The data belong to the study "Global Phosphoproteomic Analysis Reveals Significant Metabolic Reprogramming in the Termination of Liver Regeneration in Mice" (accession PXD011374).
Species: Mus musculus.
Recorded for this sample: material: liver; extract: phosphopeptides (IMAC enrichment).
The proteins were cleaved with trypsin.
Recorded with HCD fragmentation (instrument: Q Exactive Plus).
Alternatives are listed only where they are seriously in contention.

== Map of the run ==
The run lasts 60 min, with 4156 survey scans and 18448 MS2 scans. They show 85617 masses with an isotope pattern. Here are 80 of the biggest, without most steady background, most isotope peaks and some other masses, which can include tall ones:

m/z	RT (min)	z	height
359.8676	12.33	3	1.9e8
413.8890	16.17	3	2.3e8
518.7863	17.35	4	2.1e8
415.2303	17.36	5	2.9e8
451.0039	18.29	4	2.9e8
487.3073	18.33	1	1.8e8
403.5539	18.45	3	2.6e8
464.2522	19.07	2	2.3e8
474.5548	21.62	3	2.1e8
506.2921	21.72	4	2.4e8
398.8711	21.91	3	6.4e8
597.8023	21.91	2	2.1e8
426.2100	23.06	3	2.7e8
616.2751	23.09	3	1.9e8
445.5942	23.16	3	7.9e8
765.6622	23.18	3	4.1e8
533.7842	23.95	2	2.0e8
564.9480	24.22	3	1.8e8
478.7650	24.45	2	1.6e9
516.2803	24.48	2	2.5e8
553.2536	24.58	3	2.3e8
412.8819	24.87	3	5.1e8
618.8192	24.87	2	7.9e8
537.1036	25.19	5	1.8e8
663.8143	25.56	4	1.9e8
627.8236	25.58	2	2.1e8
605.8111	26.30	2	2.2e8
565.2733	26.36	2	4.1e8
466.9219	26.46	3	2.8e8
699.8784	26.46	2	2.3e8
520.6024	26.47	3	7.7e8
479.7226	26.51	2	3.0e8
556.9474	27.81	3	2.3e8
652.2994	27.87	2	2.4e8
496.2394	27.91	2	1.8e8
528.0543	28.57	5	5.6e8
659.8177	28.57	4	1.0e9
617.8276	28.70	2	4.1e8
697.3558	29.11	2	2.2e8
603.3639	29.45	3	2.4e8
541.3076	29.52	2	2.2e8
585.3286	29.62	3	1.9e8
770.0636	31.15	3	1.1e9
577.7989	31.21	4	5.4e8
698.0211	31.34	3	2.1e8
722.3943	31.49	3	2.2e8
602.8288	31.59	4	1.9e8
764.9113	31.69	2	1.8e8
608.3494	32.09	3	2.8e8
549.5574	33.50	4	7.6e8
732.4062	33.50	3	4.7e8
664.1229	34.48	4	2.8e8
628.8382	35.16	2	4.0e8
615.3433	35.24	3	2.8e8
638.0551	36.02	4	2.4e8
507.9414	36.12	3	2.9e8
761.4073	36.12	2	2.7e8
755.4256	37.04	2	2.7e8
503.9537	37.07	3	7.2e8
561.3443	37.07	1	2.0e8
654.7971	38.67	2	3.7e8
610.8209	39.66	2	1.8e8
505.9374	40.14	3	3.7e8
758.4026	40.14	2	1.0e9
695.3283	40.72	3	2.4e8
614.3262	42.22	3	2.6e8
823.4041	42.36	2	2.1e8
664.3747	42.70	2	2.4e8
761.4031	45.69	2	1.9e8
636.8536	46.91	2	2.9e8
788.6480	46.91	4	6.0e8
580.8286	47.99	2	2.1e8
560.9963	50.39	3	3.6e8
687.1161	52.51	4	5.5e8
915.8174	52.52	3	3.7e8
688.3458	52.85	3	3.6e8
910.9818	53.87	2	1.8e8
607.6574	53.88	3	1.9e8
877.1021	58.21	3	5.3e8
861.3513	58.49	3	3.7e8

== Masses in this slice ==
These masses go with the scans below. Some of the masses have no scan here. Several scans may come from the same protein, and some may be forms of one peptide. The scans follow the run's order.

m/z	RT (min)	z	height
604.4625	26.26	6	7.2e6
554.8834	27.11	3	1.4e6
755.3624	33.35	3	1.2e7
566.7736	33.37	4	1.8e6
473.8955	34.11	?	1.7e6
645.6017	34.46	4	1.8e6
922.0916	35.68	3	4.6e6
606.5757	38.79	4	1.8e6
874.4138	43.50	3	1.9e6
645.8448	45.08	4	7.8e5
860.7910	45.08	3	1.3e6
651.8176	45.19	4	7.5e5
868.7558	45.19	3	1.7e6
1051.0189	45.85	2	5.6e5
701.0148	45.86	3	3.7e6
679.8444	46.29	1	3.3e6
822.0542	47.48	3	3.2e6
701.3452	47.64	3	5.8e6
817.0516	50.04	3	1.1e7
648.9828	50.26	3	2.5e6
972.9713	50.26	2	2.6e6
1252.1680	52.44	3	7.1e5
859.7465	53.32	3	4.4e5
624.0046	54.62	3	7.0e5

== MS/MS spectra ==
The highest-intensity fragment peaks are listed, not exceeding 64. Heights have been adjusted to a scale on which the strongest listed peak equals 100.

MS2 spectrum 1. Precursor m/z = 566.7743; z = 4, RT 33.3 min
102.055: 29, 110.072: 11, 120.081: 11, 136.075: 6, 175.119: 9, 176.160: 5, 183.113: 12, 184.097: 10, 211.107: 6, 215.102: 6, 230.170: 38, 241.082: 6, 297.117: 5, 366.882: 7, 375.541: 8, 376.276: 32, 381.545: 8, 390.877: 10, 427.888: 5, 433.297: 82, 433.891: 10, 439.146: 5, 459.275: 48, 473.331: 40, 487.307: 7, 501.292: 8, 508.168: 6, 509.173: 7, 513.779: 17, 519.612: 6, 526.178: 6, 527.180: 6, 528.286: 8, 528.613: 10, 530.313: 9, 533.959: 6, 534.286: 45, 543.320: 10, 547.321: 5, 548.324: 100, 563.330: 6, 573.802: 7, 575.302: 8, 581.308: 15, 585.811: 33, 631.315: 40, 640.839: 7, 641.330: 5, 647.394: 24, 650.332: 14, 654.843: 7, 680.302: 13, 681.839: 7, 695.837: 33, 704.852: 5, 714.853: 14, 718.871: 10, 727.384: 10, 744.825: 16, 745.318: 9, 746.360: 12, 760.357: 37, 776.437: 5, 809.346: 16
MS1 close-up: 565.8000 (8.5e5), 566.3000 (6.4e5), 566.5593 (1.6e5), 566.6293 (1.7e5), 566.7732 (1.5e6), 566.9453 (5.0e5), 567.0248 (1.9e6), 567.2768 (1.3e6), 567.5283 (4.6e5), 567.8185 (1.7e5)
Ion assignments: [(102.055, "Imm-E"), (215.102, "int(VD)"), (230.170, "whole tag"), (376.276, "y1"), (433.297, "y2"), (459.275, "b5^2+"), (530.313, "y3-18"), (548.324, "y3"), (573.802, "b7-98^2+"), (631.315, "b8-98^2+"), (647.394, "y4"), (680.302, "b8^2+"), (695.837, "b9-98^2+"), (744.825, "b9^2+"), (760.357, "b10-98^2+"), (776.437, "y5"), (809.346, "b10^2+")]
Top candidate: [+229.1629]-K[+229.1629]GTGDC[+57.0215]S[+79.9663]DEEVDGK[+229.1629] (prob. 95%)

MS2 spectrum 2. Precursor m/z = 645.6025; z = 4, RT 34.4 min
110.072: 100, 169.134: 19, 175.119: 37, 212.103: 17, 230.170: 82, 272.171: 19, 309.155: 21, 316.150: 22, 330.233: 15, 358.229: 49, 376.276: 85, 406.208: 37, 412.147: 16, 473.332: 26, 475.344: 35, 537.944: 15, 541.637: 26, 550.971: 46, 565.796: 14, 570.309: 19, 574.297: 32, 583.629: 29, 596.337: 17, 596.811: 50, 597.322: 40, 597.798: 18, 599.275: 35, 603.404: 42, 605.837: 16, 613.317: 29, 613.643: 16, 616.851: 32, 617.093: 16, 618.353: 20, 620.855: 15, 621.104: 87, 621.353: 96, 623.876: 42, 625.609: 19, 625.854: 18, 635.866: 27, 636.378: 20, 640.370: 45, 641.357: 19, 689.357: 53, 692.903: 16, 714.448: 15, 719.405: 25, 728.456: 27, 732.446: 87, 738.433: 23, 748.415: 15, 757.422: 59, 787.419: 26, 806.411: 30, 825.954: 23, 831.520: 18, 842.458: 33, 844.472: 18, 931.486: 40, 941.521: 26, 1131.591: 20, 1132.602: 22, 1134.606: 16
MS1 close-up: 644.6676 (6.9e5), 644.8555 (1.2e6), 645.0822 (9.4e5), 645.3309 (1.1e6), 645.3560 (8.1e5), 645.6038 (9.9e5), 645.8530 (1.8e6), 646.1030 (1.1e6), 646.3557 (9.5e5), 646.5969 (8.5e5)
Ion assignments: [(110.072, "Imm-H"), (230.170, "whole tag"), (376.276, "y1"), (475.344, "y2"), (537.944, "b9^3+"), (583.629, "b10^3+"), (603.404, "y3"), (621.104, "prec-98^4+"), (621.353, "prec-98^4+ M+1"), (692.903, "b8-98^2+"), (732.446, "y4"), (757.422, "b9-98^2+"), (806.411, "b9^2+"), (825.954, "b10-98^2+"), (831.520, "y5")]
Top candidate: [+229.1629]-RK[+229.1629]QSES[+79.9663]VEEHVEQVK[+229.1629] (prob. 55%); or [+229.1629]-RK[+229.1629]QS[+79.9663]ESVEEHVEQVK[+229.1629] (prob. 40%)

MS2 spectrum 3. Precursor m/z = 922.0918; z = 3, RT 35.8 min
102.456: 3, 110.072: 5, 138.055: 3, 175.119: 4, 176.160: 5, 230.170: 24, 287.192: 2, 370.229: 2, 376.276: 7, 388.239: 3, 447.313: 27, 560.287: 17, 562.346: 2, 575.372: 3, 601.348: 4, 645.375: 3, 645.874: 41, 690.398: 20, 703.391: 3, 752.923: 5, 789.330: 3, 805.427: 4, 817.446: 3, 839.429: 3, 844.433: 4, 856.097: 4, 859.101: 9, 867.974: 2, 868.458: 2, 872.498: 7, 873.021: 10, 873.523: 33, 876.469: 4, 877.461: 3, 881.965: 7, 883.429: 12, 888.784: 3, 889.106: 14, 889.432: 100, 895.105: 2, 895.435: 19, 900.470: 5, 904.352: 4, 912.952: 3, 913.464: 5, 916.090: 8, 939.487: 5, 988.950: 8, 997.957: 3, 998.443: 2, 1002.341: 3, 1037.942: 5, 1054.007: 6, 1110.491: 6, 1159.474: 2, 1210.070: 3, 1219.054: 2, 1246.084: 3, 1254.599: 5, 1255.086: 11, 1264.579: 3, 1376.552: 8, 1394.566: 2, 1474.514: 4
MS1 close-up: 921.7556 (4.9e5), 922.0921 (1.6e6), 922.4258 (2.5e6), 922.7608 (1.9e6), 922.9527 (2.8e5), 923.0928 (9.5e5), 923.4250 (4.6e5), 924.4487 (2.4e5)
Ion assignments: [(230.170, "whole tag"), (287.192, "b1"), (370.229, "b2-18"), (376.276, "y1"), (388.239, "b2"), (447.313, "y2"), (560.287, "b4"), (562.346, "y3"), (601.348, "int(DGK[+229.1629]A)"), (645.874, "y9^2+"), (690.398, "y5"), (703.391, "y10^2+"), (752.923, "y11^2+"), (805.427, "y6"), (817.446, "y12^2+"), (876.469, "y7"), (881.965, "y13^2+"), (889.432, "prec-98^3+"), (916.090, "prec-18^3+"), (939.487, "y14^2+"), (988.950, "b15-98^2+"), (1002.341, "b7"), (1037.942, "b15^2+"), (1054.007, "y16-98^2+"), (1110.491, "b18-98^2+"), (1159.474, "b18^2+"), (1376.552, "b11-98"), (1474.514, "b11")]
Top candidate: [+229.1629]-GTGDC[+57.0215]S[+79.9663]DEEVDGK[+229.1629]ADGADAK[+229.1629] (prob. 99%)

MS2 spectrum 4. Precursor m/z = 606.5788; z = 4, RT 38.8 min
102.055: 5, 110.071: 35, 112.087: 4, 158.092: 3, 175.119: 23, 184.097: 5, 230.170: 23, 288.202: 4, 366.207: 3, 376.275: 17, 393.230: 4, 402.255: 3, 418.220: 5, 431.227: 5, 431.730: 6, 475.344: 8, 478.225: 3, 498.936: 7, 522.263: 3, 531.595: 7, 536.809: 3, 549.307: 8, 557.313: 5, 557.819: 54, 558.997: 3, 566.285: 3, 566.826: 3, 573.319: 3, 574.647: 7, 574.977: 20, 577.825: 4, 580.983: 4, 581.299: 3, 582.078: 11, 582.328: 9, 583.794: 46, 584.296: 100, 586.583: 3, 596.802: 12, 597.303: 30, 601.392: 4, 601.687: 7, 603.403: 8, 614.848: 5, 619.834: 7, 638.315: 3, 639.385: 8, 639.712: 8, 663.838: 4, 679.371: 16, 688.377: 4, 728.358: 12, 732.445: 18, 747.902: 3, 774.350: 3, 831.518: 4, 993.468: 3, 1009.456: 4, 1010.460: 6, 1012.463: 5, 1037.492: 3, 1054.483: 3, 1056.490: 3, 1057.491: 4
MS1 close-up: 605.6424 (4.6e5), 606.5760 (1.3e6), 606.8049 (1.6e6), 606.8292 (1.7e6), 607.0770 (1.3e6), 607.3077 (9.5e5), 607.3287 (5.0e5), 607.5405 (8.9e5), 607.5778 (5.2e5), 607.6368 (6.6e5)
Ion assignments: [(102.055, "Imm-E"), (110.071, "Imm-H"), (230.170, "whole tag"), (376.275, "y1"), (475.344, "y2"), (531.595, "b9^3+"), (549.307, "y7^2+"), (582.078, "prec-98^4+"), (582.328, "prec-98^4+ M+1"), (603.403, "y3"), (614.848, "b7-98^2+"), (663.838, "b7^2+"), (679.371, "b8-98^2+"), (728.358, "b8^2+"), (732.445, "y4"), (747.902, "b9-98^2+"), (831.518, "y5")]
Top candidate: [+229.1629]-K[+229.1629]QSES[+79.9663]VEEHVEQVK[+229.1629] (prob. 60%); or [+229.1629]-K[+229.1629]QS[+79.9663]ESVEEHVEQVK[+229.1629] (prob. 30%)

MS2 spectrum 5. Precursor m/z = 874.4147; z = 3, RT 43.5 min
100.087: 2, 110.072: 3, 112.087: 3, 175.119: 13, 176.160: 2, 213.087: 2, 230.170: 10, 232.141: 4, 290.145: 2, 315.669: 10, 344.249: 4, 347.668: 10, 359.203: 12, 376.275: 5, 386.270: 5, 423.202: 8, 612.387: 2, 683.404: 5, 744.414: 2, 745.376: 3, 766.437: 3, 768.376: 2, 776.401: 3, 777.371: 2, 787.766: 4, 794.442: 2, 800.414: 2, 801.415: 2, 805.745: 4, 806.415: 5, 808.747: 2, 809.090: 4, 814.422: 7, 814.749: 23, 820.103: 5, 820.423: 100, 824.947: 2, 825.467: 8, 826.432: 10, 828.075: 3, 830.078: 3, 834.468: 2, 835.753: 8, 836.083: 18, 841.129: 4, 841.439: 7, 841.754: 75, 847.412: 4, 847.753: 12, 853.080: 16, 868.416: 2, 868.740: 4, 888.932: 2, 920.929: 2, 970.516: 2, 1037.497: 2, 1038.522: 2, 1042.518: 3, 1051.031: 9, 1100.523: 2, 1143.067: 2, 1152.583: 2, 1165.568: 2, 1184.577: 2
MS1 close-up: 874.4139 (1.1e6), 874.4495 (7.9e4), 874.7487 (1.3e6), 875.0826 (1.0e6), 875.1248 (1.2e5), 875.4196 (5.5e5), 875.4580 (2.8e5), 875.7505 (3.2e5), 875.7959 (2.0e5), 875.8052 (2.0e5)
Ion assignments: [(112.087, "Imm-R-17"), (175.119, "y1"), (230.170, "whole tag"), (315.669, "y5-64^2+"), (347.668, "y5^2+"), (359.203, "y3-64"), (386.270, "b1"), (423.202, "y3"), (683.404, "b4-98"), (745.376, "y13-64^2+"), (768.376, "y13-18^2+"), (777.371, "y13^2+"), (801.415, "b13-98^2+"), (841.754, "prec-98^3+"), (853.080, "prec-64^3+"), (868.416, "prec-18^3+"), (868.740, "prec-17^3+"), (888.932, "y16-64^2+"), (920.929, "y16^2+"), (970.516, "b7-98"), (1051.031, "b17-98^2+")]
Top candidate: [+229.1629]-RQ[+0.9840]VS[+79.9663]ASELC[+57.0215]TSGILDRDTM[+15.9949]R (prob. 60%)

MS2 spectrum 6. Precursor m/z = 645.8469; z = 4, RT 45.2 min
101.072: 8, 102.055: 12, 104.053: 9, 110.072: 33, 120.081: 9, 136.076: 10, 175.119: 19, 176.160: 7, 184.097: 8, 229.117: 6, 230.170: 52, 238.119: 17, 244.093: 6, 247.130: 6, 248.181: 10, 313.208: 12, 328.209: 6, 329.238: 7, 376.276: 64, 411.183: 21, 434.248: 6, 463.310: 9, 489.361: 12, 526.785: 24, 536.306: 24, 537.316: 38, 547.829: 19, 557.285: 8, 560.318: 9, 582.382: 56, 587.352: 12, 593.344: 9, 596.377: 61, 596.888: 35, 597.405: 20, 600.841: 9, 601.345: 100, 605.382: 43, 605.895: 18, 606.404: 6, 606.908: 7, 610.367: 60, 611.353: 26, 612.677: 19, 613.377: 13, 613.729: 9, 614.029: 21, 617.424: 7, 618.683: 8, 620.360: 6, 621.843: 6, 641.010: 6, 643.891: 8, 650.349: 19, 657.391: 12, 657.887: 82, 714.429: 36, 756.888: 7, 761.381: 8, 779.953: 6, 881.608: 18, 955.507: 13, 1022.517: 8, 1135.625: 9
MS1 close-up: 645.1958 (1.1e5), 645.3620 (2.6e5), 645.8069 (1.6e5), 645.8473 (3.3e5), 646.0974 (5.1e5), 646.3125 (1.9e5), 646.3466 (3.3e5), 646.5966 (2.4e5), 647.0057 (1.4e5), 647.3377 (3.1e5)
Ion assignments: [(101.072, "Imm-Q"), (102.055, "Imm-E"), (104.053, "Imm-M"), (230.170, "whole tag"), (376.276, "y1"), (536.306, "y2"), (537.316, "b5^2+"), (601.345, "b6^2+"), (650.349, "y3"), (657.887, "b7^2+"), (714.429, "b8^2+"), (761.381, "y4-17"), (779.953, "b9^2+")]
Top candidate: [+229.1629]-K[+229.1629]LEEDQIIMEDQNC[+57.0215]K[+229.1629] (prob. 99%)

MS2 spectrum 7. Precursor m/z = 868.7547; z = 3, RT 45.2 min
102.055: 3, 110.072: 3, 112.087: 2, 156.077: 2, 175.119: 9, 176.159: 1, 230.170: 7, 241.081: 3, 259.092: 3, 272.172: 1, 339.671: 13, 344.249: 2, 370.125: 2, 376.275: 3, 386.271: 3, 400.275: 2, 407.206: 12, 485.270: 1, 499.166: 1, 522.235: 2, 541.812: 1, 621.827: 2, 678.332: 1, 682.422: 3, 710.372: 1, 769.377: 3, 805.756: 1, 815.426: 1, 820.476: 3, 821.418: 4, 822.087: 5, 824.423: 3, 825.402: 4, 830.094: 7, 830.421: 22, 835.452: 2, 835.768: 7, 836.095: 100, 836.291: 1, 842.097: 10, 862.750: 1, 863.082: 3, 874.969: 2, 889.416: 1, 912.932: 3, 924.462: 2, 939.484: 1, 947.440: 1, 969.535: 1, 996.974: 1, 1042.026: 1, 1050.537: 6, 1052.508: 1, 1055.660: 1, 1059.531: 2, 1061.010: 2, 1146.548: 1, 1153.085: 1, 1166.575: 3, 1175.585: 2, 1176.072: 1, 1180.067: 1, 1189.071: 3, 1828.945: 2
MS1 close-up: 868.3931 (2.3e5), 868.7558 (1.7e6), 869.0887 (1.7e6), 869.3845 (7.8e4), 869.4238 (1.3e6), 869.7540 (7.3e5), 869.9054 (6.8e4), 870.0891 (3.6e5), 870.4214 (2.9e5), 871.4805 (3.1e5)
Ion assignments: [(102.055, "Imm-E"), (112.087, "Imm-R-17"), (175.119, "y1"), (230.170, "whole tag"), (339.671, "y5^2+"), (386.271, "b1"), (407.206, "y3"), (485.270, "b7-98^2+"), (522.235, "y4"), (541.812, "b8-98^2+"), (621.827, "b9-98^2+"), (678.332, "y5"), (682.422, "b4-98"), (769.377, "y13^2+"), (836.095, "prec-98^3+"), (862.750, "prec-18^3+"), (863.082, "prec-17^3+"), (889.416, "y7-17"), (912.932, "y16^2+"), (947.440, "y17-98^2+"), (969.535, "b7-98"), (996.974, "y18-98^2+"), (1050.537, "b17-98^2+"), (1059.531, "y9-17"), (1061.010, "y19-98^2+"), (1146.548, "y10-17"), (1166.575, "b19-98^2+"), (1828.945, "b15-98")]
Top candidate: [+229.1629]-RQVS[+79.9663]ASELC[+57.0215]TSGILDRDTMR (prob. 90%); or [+229.1629]-RQVSAS[+79.9663]ELC[+57.0215]TSGILDRDTMR (prob. 10%)

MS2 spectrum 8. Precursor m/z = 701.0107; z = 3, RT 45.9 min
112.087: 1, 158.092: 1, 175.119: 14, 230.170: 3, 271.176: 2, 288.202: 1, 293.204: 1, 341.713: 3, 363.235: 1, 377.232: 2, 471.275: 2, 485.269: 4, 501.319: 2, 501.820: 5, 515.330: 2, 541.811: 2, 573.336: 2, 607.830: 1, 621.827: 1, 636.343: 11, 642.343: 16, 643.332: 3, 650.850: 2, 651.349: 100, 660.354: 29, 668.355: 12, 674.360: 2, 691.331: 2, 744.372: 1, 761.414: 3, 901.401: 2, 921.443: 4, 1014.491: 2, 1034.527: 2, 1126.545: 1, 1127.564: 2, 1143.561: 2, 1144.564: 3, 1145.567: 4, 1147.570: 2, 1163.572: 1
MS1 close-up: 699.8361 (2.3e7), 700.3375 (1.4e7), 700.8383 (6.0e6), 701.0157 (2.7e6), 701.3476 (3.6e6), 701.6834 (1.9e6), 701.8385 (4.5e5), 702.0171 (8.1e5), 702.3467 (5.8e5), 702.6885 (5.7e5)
Ion assignments: [(112.087, "Imm-R-17"), (158.092, "y1-17"), (175.119, "y1"), (230.170, "whole tag"), (341.713, "b4-98^2+"), (377.232, "b5-98^2+"), (485.269, "b7-98^2+"), (541.811, "b8-98^2+"), (573.336, "y5"), (621.827, "b9-98^2+"), (668.355, "prec-98^3+"), (744.372, "b12-98^2+"), (761.414, "y7"), (921.443, "y8"), (1034.527, "y9"), (1145.567, "y10-18"), (1163.572, "y10")]
Top candidate: [+229.1629]-RQVS[+79.9663]ASELC[+57.0215]TSGILDR (prob. 90%)

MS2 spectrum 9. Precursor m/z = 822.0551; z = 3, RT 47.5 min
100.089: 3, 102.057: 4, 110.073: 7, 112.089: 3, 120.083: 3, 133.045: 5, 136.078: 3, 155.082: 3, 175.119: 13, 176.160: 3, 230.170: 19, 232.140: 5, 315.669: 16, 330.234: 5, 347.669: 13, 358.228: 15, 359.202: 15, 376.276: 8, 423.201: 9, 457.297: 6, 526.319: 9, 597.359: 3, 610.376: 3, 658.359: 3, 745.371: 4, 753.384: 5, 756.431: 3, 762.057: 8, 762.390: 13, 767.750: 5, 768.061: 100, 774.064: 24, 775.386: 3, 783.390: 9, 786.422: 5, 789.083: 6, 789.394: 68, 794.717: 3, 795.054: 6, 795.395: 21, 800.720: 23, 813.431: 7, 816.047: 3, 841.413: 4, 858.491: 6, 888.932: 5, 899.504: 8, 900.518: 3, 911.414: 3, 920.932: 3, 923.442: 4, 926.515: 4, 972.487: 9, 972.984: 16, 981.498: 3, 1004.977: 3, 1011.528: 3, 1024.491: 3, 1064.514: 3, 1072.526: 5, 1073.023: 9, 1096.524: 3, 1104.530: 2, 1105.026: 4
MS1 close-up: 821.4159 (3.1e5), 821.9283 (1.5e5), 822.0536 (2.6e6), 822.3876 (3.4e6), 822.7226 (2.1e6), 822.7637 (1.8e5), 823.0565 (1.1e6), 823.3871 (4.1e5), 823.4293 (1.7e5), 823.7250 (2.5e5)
Ion assignments: [(175.119, "y1"), (230.170, "whole tag"), (315.669, "y5-64^2+"), (330.234, "a1"), (347.669, "y5^2+"), (358.228, "b1"), (359.202, "y3-64"), (423.201, "y3"), (457.297, "b2"), (526.319, "b3-98"), (597.359, "b4-98"), (789.394, "prec-98^3+"), (800.720, "prec-64^3+"), (813.431, "b6-98"), (816.047, "prec-18^3+"), (888.932, "y16-64^2+"), (911.414, "b6"), (920.932, "y16^2+"), (926.515, "b7-98"), (972.487, "b16-98^2+"), (972.984, "b16-98^2+ M+1"), (1004.977, "y18-98^2+"), (1024.491, "b7"), (1096.524, "b18-98^2+")]
Top candidate: [+229.1629]-QVS[+79.9663]ASELC[+57.0215]TSGILDRDTM[+15.9949]R (prob. 95%)

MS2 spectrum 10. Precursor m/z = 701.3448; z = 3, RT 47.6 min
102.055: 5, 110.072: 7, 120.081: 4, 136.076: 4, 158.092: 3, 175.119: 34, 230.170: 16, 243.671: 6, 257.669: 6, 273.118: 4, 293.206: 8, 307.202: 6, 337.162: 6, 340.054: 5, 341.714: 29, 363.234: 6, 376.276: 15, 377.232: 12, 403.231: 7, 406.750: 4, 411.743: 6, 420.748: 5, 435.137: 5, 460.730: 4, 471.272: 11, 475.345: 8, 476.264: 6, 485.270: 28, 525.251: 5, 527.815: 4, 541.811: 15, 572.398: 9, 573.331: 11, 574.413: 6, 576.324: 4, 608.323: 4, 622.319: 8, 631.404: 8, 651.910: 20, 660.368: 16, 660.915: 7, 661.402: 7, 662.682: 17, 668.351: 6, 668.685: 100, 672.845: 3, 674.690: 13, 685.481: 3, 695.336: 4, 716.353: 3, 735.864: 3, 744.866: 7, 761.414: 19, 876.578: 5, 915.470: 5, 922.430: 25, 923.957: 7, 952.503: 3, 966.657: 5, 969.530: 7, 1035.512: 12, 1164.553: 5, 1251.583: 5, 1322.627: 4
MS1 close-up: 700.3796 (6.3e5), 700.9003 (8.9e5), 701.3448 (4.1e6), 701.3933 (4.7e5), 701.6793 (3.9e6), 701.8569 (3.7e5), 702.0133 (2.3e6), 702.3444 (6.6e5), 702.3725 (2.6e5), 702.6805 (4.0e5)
Ion assignments: [(102.055, "Imm-E"), (158.092, "y1-17"), (175.119, "y1"), (230.170, "whole tag"), (257.669, "b2^2+"), (273.118, "y2-17"), (307.202, "b3^2+"), (341.714, "b4-98^2+"), (377.232, "b5-98^2+"), (403.231, "y3"), (420.748, "b6-98^2+"), (460.730, "b6-18^2+"), (485.270, "b7-98^2+"), (525.251, "b7-18^2+"), (541.811, "b8-98^2+"), (573.331, "y5"), (660.368, "y6"), (668.351, "prec-98^3+"), (668.685, "prec-98^3+ M+1"), (695.336, "prec-17^3+"), (761.414, "y7"), (969.530, "b7-98"), (1322.627, "b9-18")]
Top candidate: [+229.1629]-RQVS[+79.9663]ASELC[+57.0215]TSGILDR at M+1 (prob. 98%)

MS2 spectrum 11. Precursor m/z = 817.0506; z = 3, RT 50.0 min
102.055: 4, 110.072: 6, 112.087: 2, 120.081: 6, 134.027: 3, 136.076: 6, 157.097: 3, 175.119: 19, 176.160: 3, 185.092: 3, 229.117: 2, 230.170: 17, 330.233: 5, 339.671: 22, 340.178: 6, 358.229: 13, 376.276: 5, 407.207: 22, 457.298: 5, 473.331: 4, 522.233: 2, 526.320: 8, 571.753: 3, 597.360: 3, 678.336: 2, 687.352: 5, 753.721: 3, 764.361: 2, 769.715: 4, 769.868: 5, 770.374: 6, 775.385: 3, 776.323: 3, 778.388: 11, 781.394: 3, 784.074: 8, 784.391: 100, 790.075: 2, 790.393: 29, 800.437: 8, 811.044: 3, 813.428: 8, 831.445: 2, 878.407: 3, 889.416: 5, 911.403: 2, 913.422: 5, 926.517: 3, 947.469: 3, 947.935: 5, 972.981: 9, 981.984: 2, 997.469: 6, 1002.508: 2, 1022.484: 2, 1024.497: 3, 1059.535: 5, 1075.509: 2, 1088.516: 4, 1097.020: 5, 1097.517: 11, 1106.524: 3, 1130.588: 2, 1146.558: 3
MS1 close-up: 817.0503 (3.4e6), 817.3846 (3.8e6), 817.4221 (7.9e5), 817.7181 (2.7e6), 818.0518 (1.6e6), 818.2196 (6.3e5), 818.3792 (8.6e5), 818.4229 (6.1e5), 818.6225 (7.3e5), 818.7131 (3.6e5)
Ion assignments: [(102.055, "Imm-E"), (112.087, "Imm-R-17"), (175.119, "y1"), (230.170, "whole tag"), (330.233, "a1"), (339.671, "y5^2+"), (358.229, "b1"), (407.207, "y3"), (457.298, "b2"), (522.233, "y4"), (526.320, "b3-98"), (597.360, "b4-98"), (678.336, "y5"), (764.361, "b5-18"), (811.044, "prec-17^3+"), (813.428, "b6-98"), (889.416, "y7-17"), (911.403, "b6"), (926.517, "b7-98"), (1002.508, "y8-17"), (1024.497, "b7"), (1059.535, "y9-17"), (1146.558, "y10-17")]
Top candidate: [+229.1629]-QVS[+79.9663]ASELC[+57.0215]TSGILDRDTMR at M+1 (prob. 95%); or [+229.1629]-QVSAS[+79.9663]ELC[+57.0215]TSGILDRDTMR at M+1 (prob. 5%)

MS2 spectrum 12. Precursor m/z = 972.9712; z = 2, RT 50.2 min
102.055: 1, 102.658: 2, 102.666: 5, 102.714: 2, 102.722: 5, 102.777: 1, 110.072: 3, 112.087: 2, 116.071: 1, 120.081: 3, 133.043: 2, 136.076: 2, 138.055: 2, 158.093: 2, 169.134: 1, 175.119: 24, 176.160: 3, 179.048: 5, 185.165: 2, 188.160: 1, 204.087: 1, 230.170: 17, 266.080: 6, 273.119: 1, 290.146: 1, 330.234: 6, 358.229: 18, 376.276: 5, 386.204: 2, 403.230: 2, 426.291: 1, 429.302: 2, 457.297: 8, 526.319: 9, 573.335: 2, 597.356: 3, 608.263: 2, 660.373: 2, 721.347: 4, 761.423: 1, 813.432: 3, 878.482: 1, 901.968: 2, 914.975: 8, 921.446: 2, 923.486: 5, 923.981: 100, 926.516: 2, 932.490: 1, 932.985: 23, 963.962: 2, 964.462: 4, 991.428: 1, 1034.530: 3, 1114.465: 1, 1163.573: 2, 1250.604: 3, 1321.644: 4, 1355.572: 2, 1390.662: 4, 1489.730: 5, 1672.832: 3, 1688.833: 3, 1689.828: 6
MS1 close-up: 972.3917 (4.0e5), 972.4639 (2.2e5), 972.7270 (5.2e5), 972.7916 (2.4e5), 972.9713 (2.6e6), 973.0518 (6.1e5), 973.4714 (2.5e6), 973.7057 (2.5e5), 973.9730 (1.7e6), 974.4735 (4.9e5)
Against scan 8, the neutral mass is about 156.08 Da lighter. Recurring here: that scan's y1, y5, y7, y8, y9 and y10.
Ion assignments: [(102.055, "Imm-E"), (112.087, "Imm-R-17"), (133.043, "Imm-C(cam)"), (158.093, "y1-17"), (175.119, "y1"), (230.170, "whole tag"), (273.119, "y2-17"), (290.146, "y2"), (330.234, "a1"), (358.229, "b1"), (386.204, "y3-17"), (403.230, "y3"), (429.302, "a2"), (457.297, "b2"), (526.319, "b3-98"), (573.335, "y5"), (597.356, "b4-98"), (660.373, "y6"), (761.423, "y7"), (813.432, "b6-98"), (921.446, "y8"), (923.981, "prec-98^2+"), (926.516, "b7-98"), (963.962, "prec-18^2+"), (964.462, "prec-17^2+"), (1034.530, "y9"), (1163.573, "y10"), (1250.604, "y11"), (1321.644, "y12"), (1355.572, "b10-17"), (1390.662, "y13-98"), (1489.730, "y14-98"), (1672.832, "b14-98")]
Top candidate: [+229.1629]-QVS[+79.9663]ASELC[+57.0215]TSGILDR (prob. 99%)

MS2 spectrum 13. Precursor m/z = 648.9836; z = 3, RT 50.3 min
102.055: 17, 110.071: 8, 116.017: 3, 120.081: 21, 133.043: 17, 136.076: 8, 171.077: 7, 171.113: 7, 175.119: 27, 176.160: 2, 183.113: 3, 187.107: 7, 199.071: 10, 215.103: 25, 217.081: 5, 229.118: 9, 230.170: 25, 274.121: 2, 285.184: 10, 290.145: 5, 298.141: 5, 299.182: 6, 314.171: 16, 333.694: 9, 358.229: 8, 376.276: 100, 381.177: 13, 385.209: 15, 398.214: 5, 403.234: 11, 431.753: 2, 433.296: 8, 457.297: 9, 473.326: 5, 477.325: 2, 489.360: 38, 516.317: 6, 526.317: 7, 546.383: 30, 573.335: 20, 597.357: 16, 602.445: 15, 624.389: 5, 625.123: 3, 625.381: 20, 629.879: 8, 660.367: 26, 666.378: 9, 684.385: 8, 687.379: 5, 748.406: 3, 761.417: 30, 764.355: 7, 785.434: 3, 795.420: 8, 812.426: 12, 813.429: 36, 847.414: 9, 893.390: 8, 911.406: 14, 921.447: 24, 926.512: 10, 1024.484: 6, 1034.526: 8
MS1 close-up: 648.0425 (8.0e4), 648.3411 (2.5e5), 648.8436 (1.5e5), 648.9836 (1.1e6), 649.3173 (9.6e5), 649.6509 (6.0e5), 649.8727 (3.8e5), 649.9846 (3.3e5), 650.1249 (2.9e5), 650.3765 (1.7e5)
Same neutral mass as scan 12, in a different charge state and at about the same time. Recurring here: that scan's y1, y2, y3, y5, y6, y7, y8 and y9.
Ion assignments: [(102.055, "Imm-E"), (133.043, "Imm-C(cam)"), (175.119, "y1"), (230.170, "whole tag"), (290.145, "y2"), (358.229, "b1"), (403.234, "y3"), (457.297, "b2"), (516.317, "y4"), (526.317, "b3-98"), (573.335, "y5"), (597.357, "b4-98"), (660.367, "y6"), (684.385, "b5-98"), (761.417, "y7"), (764.355, "b5-18"), (813.429, "b6-98"), (893.390, "b6-18"), (911.406, "b6"), (921.447, "y8"), (926.512, "b7-98"), (1024.484, "b7"), (1034.526, "y9")]
Top candidate: [+229.1629]-QVS[+79.9663]ASELC[+57.0215]TSGILDR (prob. 99%)

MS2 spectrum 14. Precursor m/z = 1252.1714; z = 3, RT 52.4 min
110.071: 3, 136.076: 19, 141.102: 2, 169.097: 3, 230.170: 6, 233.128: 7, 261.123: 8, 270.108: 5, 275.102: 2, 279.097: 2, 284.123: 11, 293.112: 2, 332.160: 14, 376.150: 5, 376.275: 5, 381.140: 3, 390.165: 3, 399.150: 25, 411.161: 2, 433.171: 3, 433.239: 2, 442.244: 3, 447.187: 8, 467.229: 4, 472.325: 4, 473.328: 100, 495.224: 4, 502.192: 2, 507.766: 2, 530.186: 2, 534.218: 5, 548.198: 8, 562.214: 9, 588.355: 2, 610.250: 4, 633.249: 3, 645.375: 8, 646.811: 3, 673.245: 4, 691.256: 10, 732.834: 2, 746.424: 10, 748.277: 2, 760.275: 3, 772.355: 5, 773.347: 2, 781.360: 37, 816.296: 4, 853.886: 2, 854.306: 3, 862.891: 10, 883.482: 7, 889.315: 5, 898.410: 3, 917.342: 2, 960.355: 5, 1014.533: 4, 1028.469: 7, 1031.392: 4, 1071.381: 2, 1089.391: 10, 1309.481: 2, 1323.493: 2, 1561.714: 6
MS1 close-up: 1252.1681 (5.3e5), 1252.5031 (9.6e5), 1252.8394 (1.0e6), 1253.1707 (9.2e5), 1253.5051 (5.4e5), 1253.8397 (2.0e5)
Ion assignments: [(110.071, "Imm-H"), (136.076, "Imm-Y"), (141.102, "int(PA-28)"), (169.097, "int(PA)"), (230.170, "whole tag"), (233.128, "int(YP-28)"), (261.123, "int(YP)"), (270.108, "int(PGD)"), (275.102, "b2-18"), (279.097, "int(DY)"), (284.123, "int(PAD)"), (293.112, "b2"), (332.160, "int(YPA)"), (376.150, "int(YDP)"), (376.275, "y1"), (390.165, "b3"), (399.150, "int(PADD)"), (411.161, "int(HTGD)"), (433.171, "int(YPGD)"), (433.239, "y6-18^2+"), (442.244, "y6^2+"), (447.187, "int(YPAD)"), (473.328, "y2"), (495.224, "int(PYAY)"), (507.766, "y7^2+"), (548.198, "int(PGDYD)"), (562.214, "int(PADDY)"), (588.355, "y3"), (645.375, "y4"), (646.811, "y9^2+"), (673.245, "b6-18"), (691.256, "b6"), (732.834, "y11^2+"), (746.424, "y5"), (772.355, "y12-18^2+"), (781.360, "y12^2+"), (853.886, "y13-18^2+"), (862.891, "y13^2+"), (883.482, "y6"), (898.410, "y14^2+"), (1028.469, "y16^2+"), (1323.493, "b12-98"), (1561.714, "y12")]
Top candidate: [+42.0106]-SYPADDYES[+79.9663]EAAYDPYAYPGDYDMHTGDPK[+229.1629] (prob. 85%); or [+42.0106]-SYPADDYESEAAY[+79.9663]DPYAYPGDYDMHTGDPK[+229.1629] (prob. 10%)

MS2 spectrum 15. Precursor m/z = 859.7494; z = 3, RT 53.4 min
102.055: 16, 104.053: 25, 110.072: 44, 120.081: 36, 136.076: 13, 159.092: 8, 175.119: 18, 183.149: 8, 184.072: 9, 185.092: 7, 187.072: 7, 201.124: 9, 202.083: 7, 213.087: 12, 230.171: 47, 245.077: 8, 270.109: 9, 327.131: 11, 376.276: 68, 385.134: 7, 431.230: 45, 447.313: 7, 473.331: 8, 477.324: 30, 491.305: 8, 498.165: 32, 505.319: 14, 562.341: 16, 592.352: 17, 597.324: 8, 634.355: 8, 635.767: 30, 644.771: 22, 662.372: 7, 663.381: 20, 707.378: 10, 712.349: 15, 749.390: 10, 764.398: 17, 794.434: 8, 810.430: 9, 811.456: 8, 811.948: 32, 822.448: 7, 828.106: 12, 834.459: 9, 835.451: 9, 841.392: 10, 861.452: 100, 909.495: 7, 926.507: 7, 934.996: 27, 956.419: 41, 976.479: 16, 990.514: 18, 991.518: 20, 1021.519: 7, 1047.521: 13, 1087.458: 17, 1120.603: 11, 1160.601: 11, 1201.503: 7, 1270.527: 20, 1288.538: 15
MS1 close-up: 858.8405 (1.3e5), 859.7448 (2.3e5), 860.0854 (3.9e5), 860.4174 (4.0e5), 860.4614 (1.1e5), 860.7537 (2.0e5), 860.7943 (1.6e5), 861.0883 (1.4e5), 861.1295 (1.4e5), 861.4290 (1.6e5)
Ion assignments: [(102.055, "Imm-E"), (104.053, "Imm-M"), (120.081, "Imm-F"), (136.076, "Imm-Y"), (184.072, "int(NS-18)"), (185.092, "int(DP-28)"), (187.072, "int(AD)"), (201.124, "int(SI)"), (202.083, "int(NS)"), (213.087, "int(DP)"), (230.171, "whole tag"), (245.077, "int(DE)"), (270.109, "int(DPG)"), (376.276, "y1"), (385.134, "int(DPGD)"), (431.230, "y6^2+"), (477.324, "y2"), (592.352, "y3"), (597.324, "b3"), (707.378, "y4"), (712.349, "b4"), (764.398, "y5"), (841.392, "b5"), (861.452, "y6"), (956.419, "b6"), (976.479, "y7"), (1047.521, "y8"), (1160.601, "y9")]
Top candidate: [+229.1629]-GYFDEDM[+15.9949]NSILADPGDDTK[+229.1629] (prob. 98%)

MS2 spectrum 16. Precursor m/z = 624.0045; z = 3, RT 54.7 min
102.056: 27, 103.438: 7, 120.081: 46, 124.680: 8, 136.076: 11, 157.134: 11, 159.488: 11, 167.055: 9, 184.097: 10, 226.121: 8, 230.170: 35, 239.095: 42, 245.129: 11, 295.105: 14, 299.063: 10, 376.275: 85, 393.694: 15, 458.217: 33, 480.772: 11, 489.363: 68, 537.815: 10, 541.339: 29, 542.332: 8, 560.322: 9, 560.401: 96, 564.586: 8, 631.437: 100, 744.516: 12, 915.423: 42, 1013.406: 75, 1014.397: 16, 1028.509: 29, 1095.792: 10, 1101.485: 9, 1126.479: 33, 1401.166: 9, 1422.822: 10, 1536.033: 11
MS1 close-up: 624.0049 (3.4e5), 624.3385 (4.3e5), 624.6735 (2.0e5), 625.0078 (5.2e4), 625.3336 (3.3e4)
Ion assignments: [(102.056, "Imm-E"), (230.170, "whole tag"), (376.275, "y1"), (489.363, "y2"), (542.332, "y8-18^2+"), (560.401, "y3"), (631.437, "y4"), (744.516, "y5"), (915.423, "b7-98"), (1013.406, "b7"), (1028.509, "b8-98"), (1126.479, "b8")]
Top candidate: [+229.1629]-GSVS[+79.9663]EDELIAAIK[+229.1629] (prob. 75%); or [+229.1629]-GS[+79.9663]VSEDELIAAIK[+229.1629] (prob. 25%)

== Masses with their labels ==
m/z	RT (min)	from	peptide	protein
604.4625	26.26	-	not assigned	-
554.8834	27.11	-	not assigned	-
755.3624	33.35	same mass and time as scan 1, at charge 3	[+229.1629]-K[+229.1629]GTGDC[+57.0215]S[+79.9663]DEEVDGK[+229.1629]	Myh9
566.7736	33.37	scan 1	[+229.1629]-K[+229.1629]GTGDC[+57.0215]S[+79.9663]DEEVDGK[+229.1629]	Myh9
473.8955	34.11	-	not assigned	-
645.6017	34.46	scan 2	[+229.1629]-RK[+229.1629]QSES[+79.9663]VEEHVEQVK[+229.1629] (site uncertain)	Dmxl2
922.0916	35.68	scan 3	[+229.1629]-GTGDC[+57.0215]S[+79.9663]DEEVDGK[+229.1629]ADGADAK[+229.1629]	Myh9
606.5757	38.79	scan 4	[+229.1629]-K[+229.1629]QSES[+79.9663]VEEHVEQVK[+229.1629] (site uncertain)	Dmxl2
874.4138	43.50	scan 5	[+229.1629]-RQ[+0.9840]VS[+79.9663]ASELC[+57.0215]TSGILDRDTM[+15.9949]R (uncertain)	Eppk1, if the peptide is right
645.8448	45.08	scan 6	[+229.1629]-K[+229.1629]LEEDQIIMEDQNC[+57.0215]K[+229.1629]	Myh9
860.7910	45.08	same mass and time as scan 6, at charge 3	[+229.1629]-K[+229.1629]LEEDQIIMEDQNC[+57.0215]K[+229.1629]	Myh9
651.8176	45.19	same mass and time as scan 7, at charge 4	[+229.1629]-RQVS[+79.9663]ASELC[+57.0215]TSGILDRDTMR (site uncertain)	Eppk1
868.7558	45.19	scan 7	[+229.1629]-RQVS[+79.9663]ASELC[+57.0215]TSGILDRDTMR (site uncertain)	Eppk1
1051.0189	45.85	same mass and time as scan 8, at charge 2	[+229.1629]-RQVS[+79.9663]ASELC[+57.0215]TSGILDR	Eppk1
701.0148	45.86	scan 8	[+229.1629]-RQVS[+79.9663]ASELC[+57.0215]TSGILDR	Eppk1
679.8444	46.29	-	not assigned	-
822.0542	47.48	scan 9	[+229.1629]-QVS[+79.9663]ASELC[+57.0215]TSGILDRDTM[+15.9949]R	Eppk1
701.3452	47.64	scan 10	[+229.1629]-RQVS[+79.9663]ASELC[+57.0215]TSGILDR at M+1	Eppk1
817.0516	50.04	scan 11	[+229.1629]-QVS[+79.9663]ASELC[+57.0215]TSGILDRDTMR at M+1 (site uncertain)	Eppk1
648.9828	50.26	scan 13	[+229.1629]-QVS[+79.9663]ASELC[+57.0215]TSGILDR	Eppk1
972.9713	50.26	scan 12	[+229.1629]-QVS[+79.9663]ASELC[+57.0215]TSGILDR	Eppk1
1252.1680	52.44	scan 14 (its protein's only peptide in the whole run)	[+42.0106]-SYPADDYES[+79.9663]EAAYDPYAYPGDYDMHTGDPK[+229.1629] (site uncertain)	Eif3l (rests on one peptide)
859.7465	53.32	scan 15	[+229.1629]-GYFDEDM[+15.9949]NSILADPGDDTK[+229.1629]	Eppk1
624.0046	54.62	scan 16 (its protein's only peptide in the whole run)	[+229.1629]-GSVS[+79.9663]EDELIAAIK[+229.1629] (site uncertain)	Rtn1 (rests on one peptide)

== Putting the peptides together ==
- Scans 1, 3 and 6: 3 peptides of Myosin-9 (Myh9, Q8VDD5). These scans cover residues 975-989 and 1937-1957 of its 1960 residues.
- Scans 2 and 4: 2 peptides of Dmx-like 2 (Dmxl2, B0V2P5). These scans cover residues 2634-2648 of its 3054 residues.
- Scans 7, 8, 9, 10, 11, 12, 13 and 15: 5 peptides of Epiplakin (Eppk1, Q8R0W0). These scans cover residues 2374-2392 and 2702-2721 of its 6548 residues. Scan 5 may belong here too.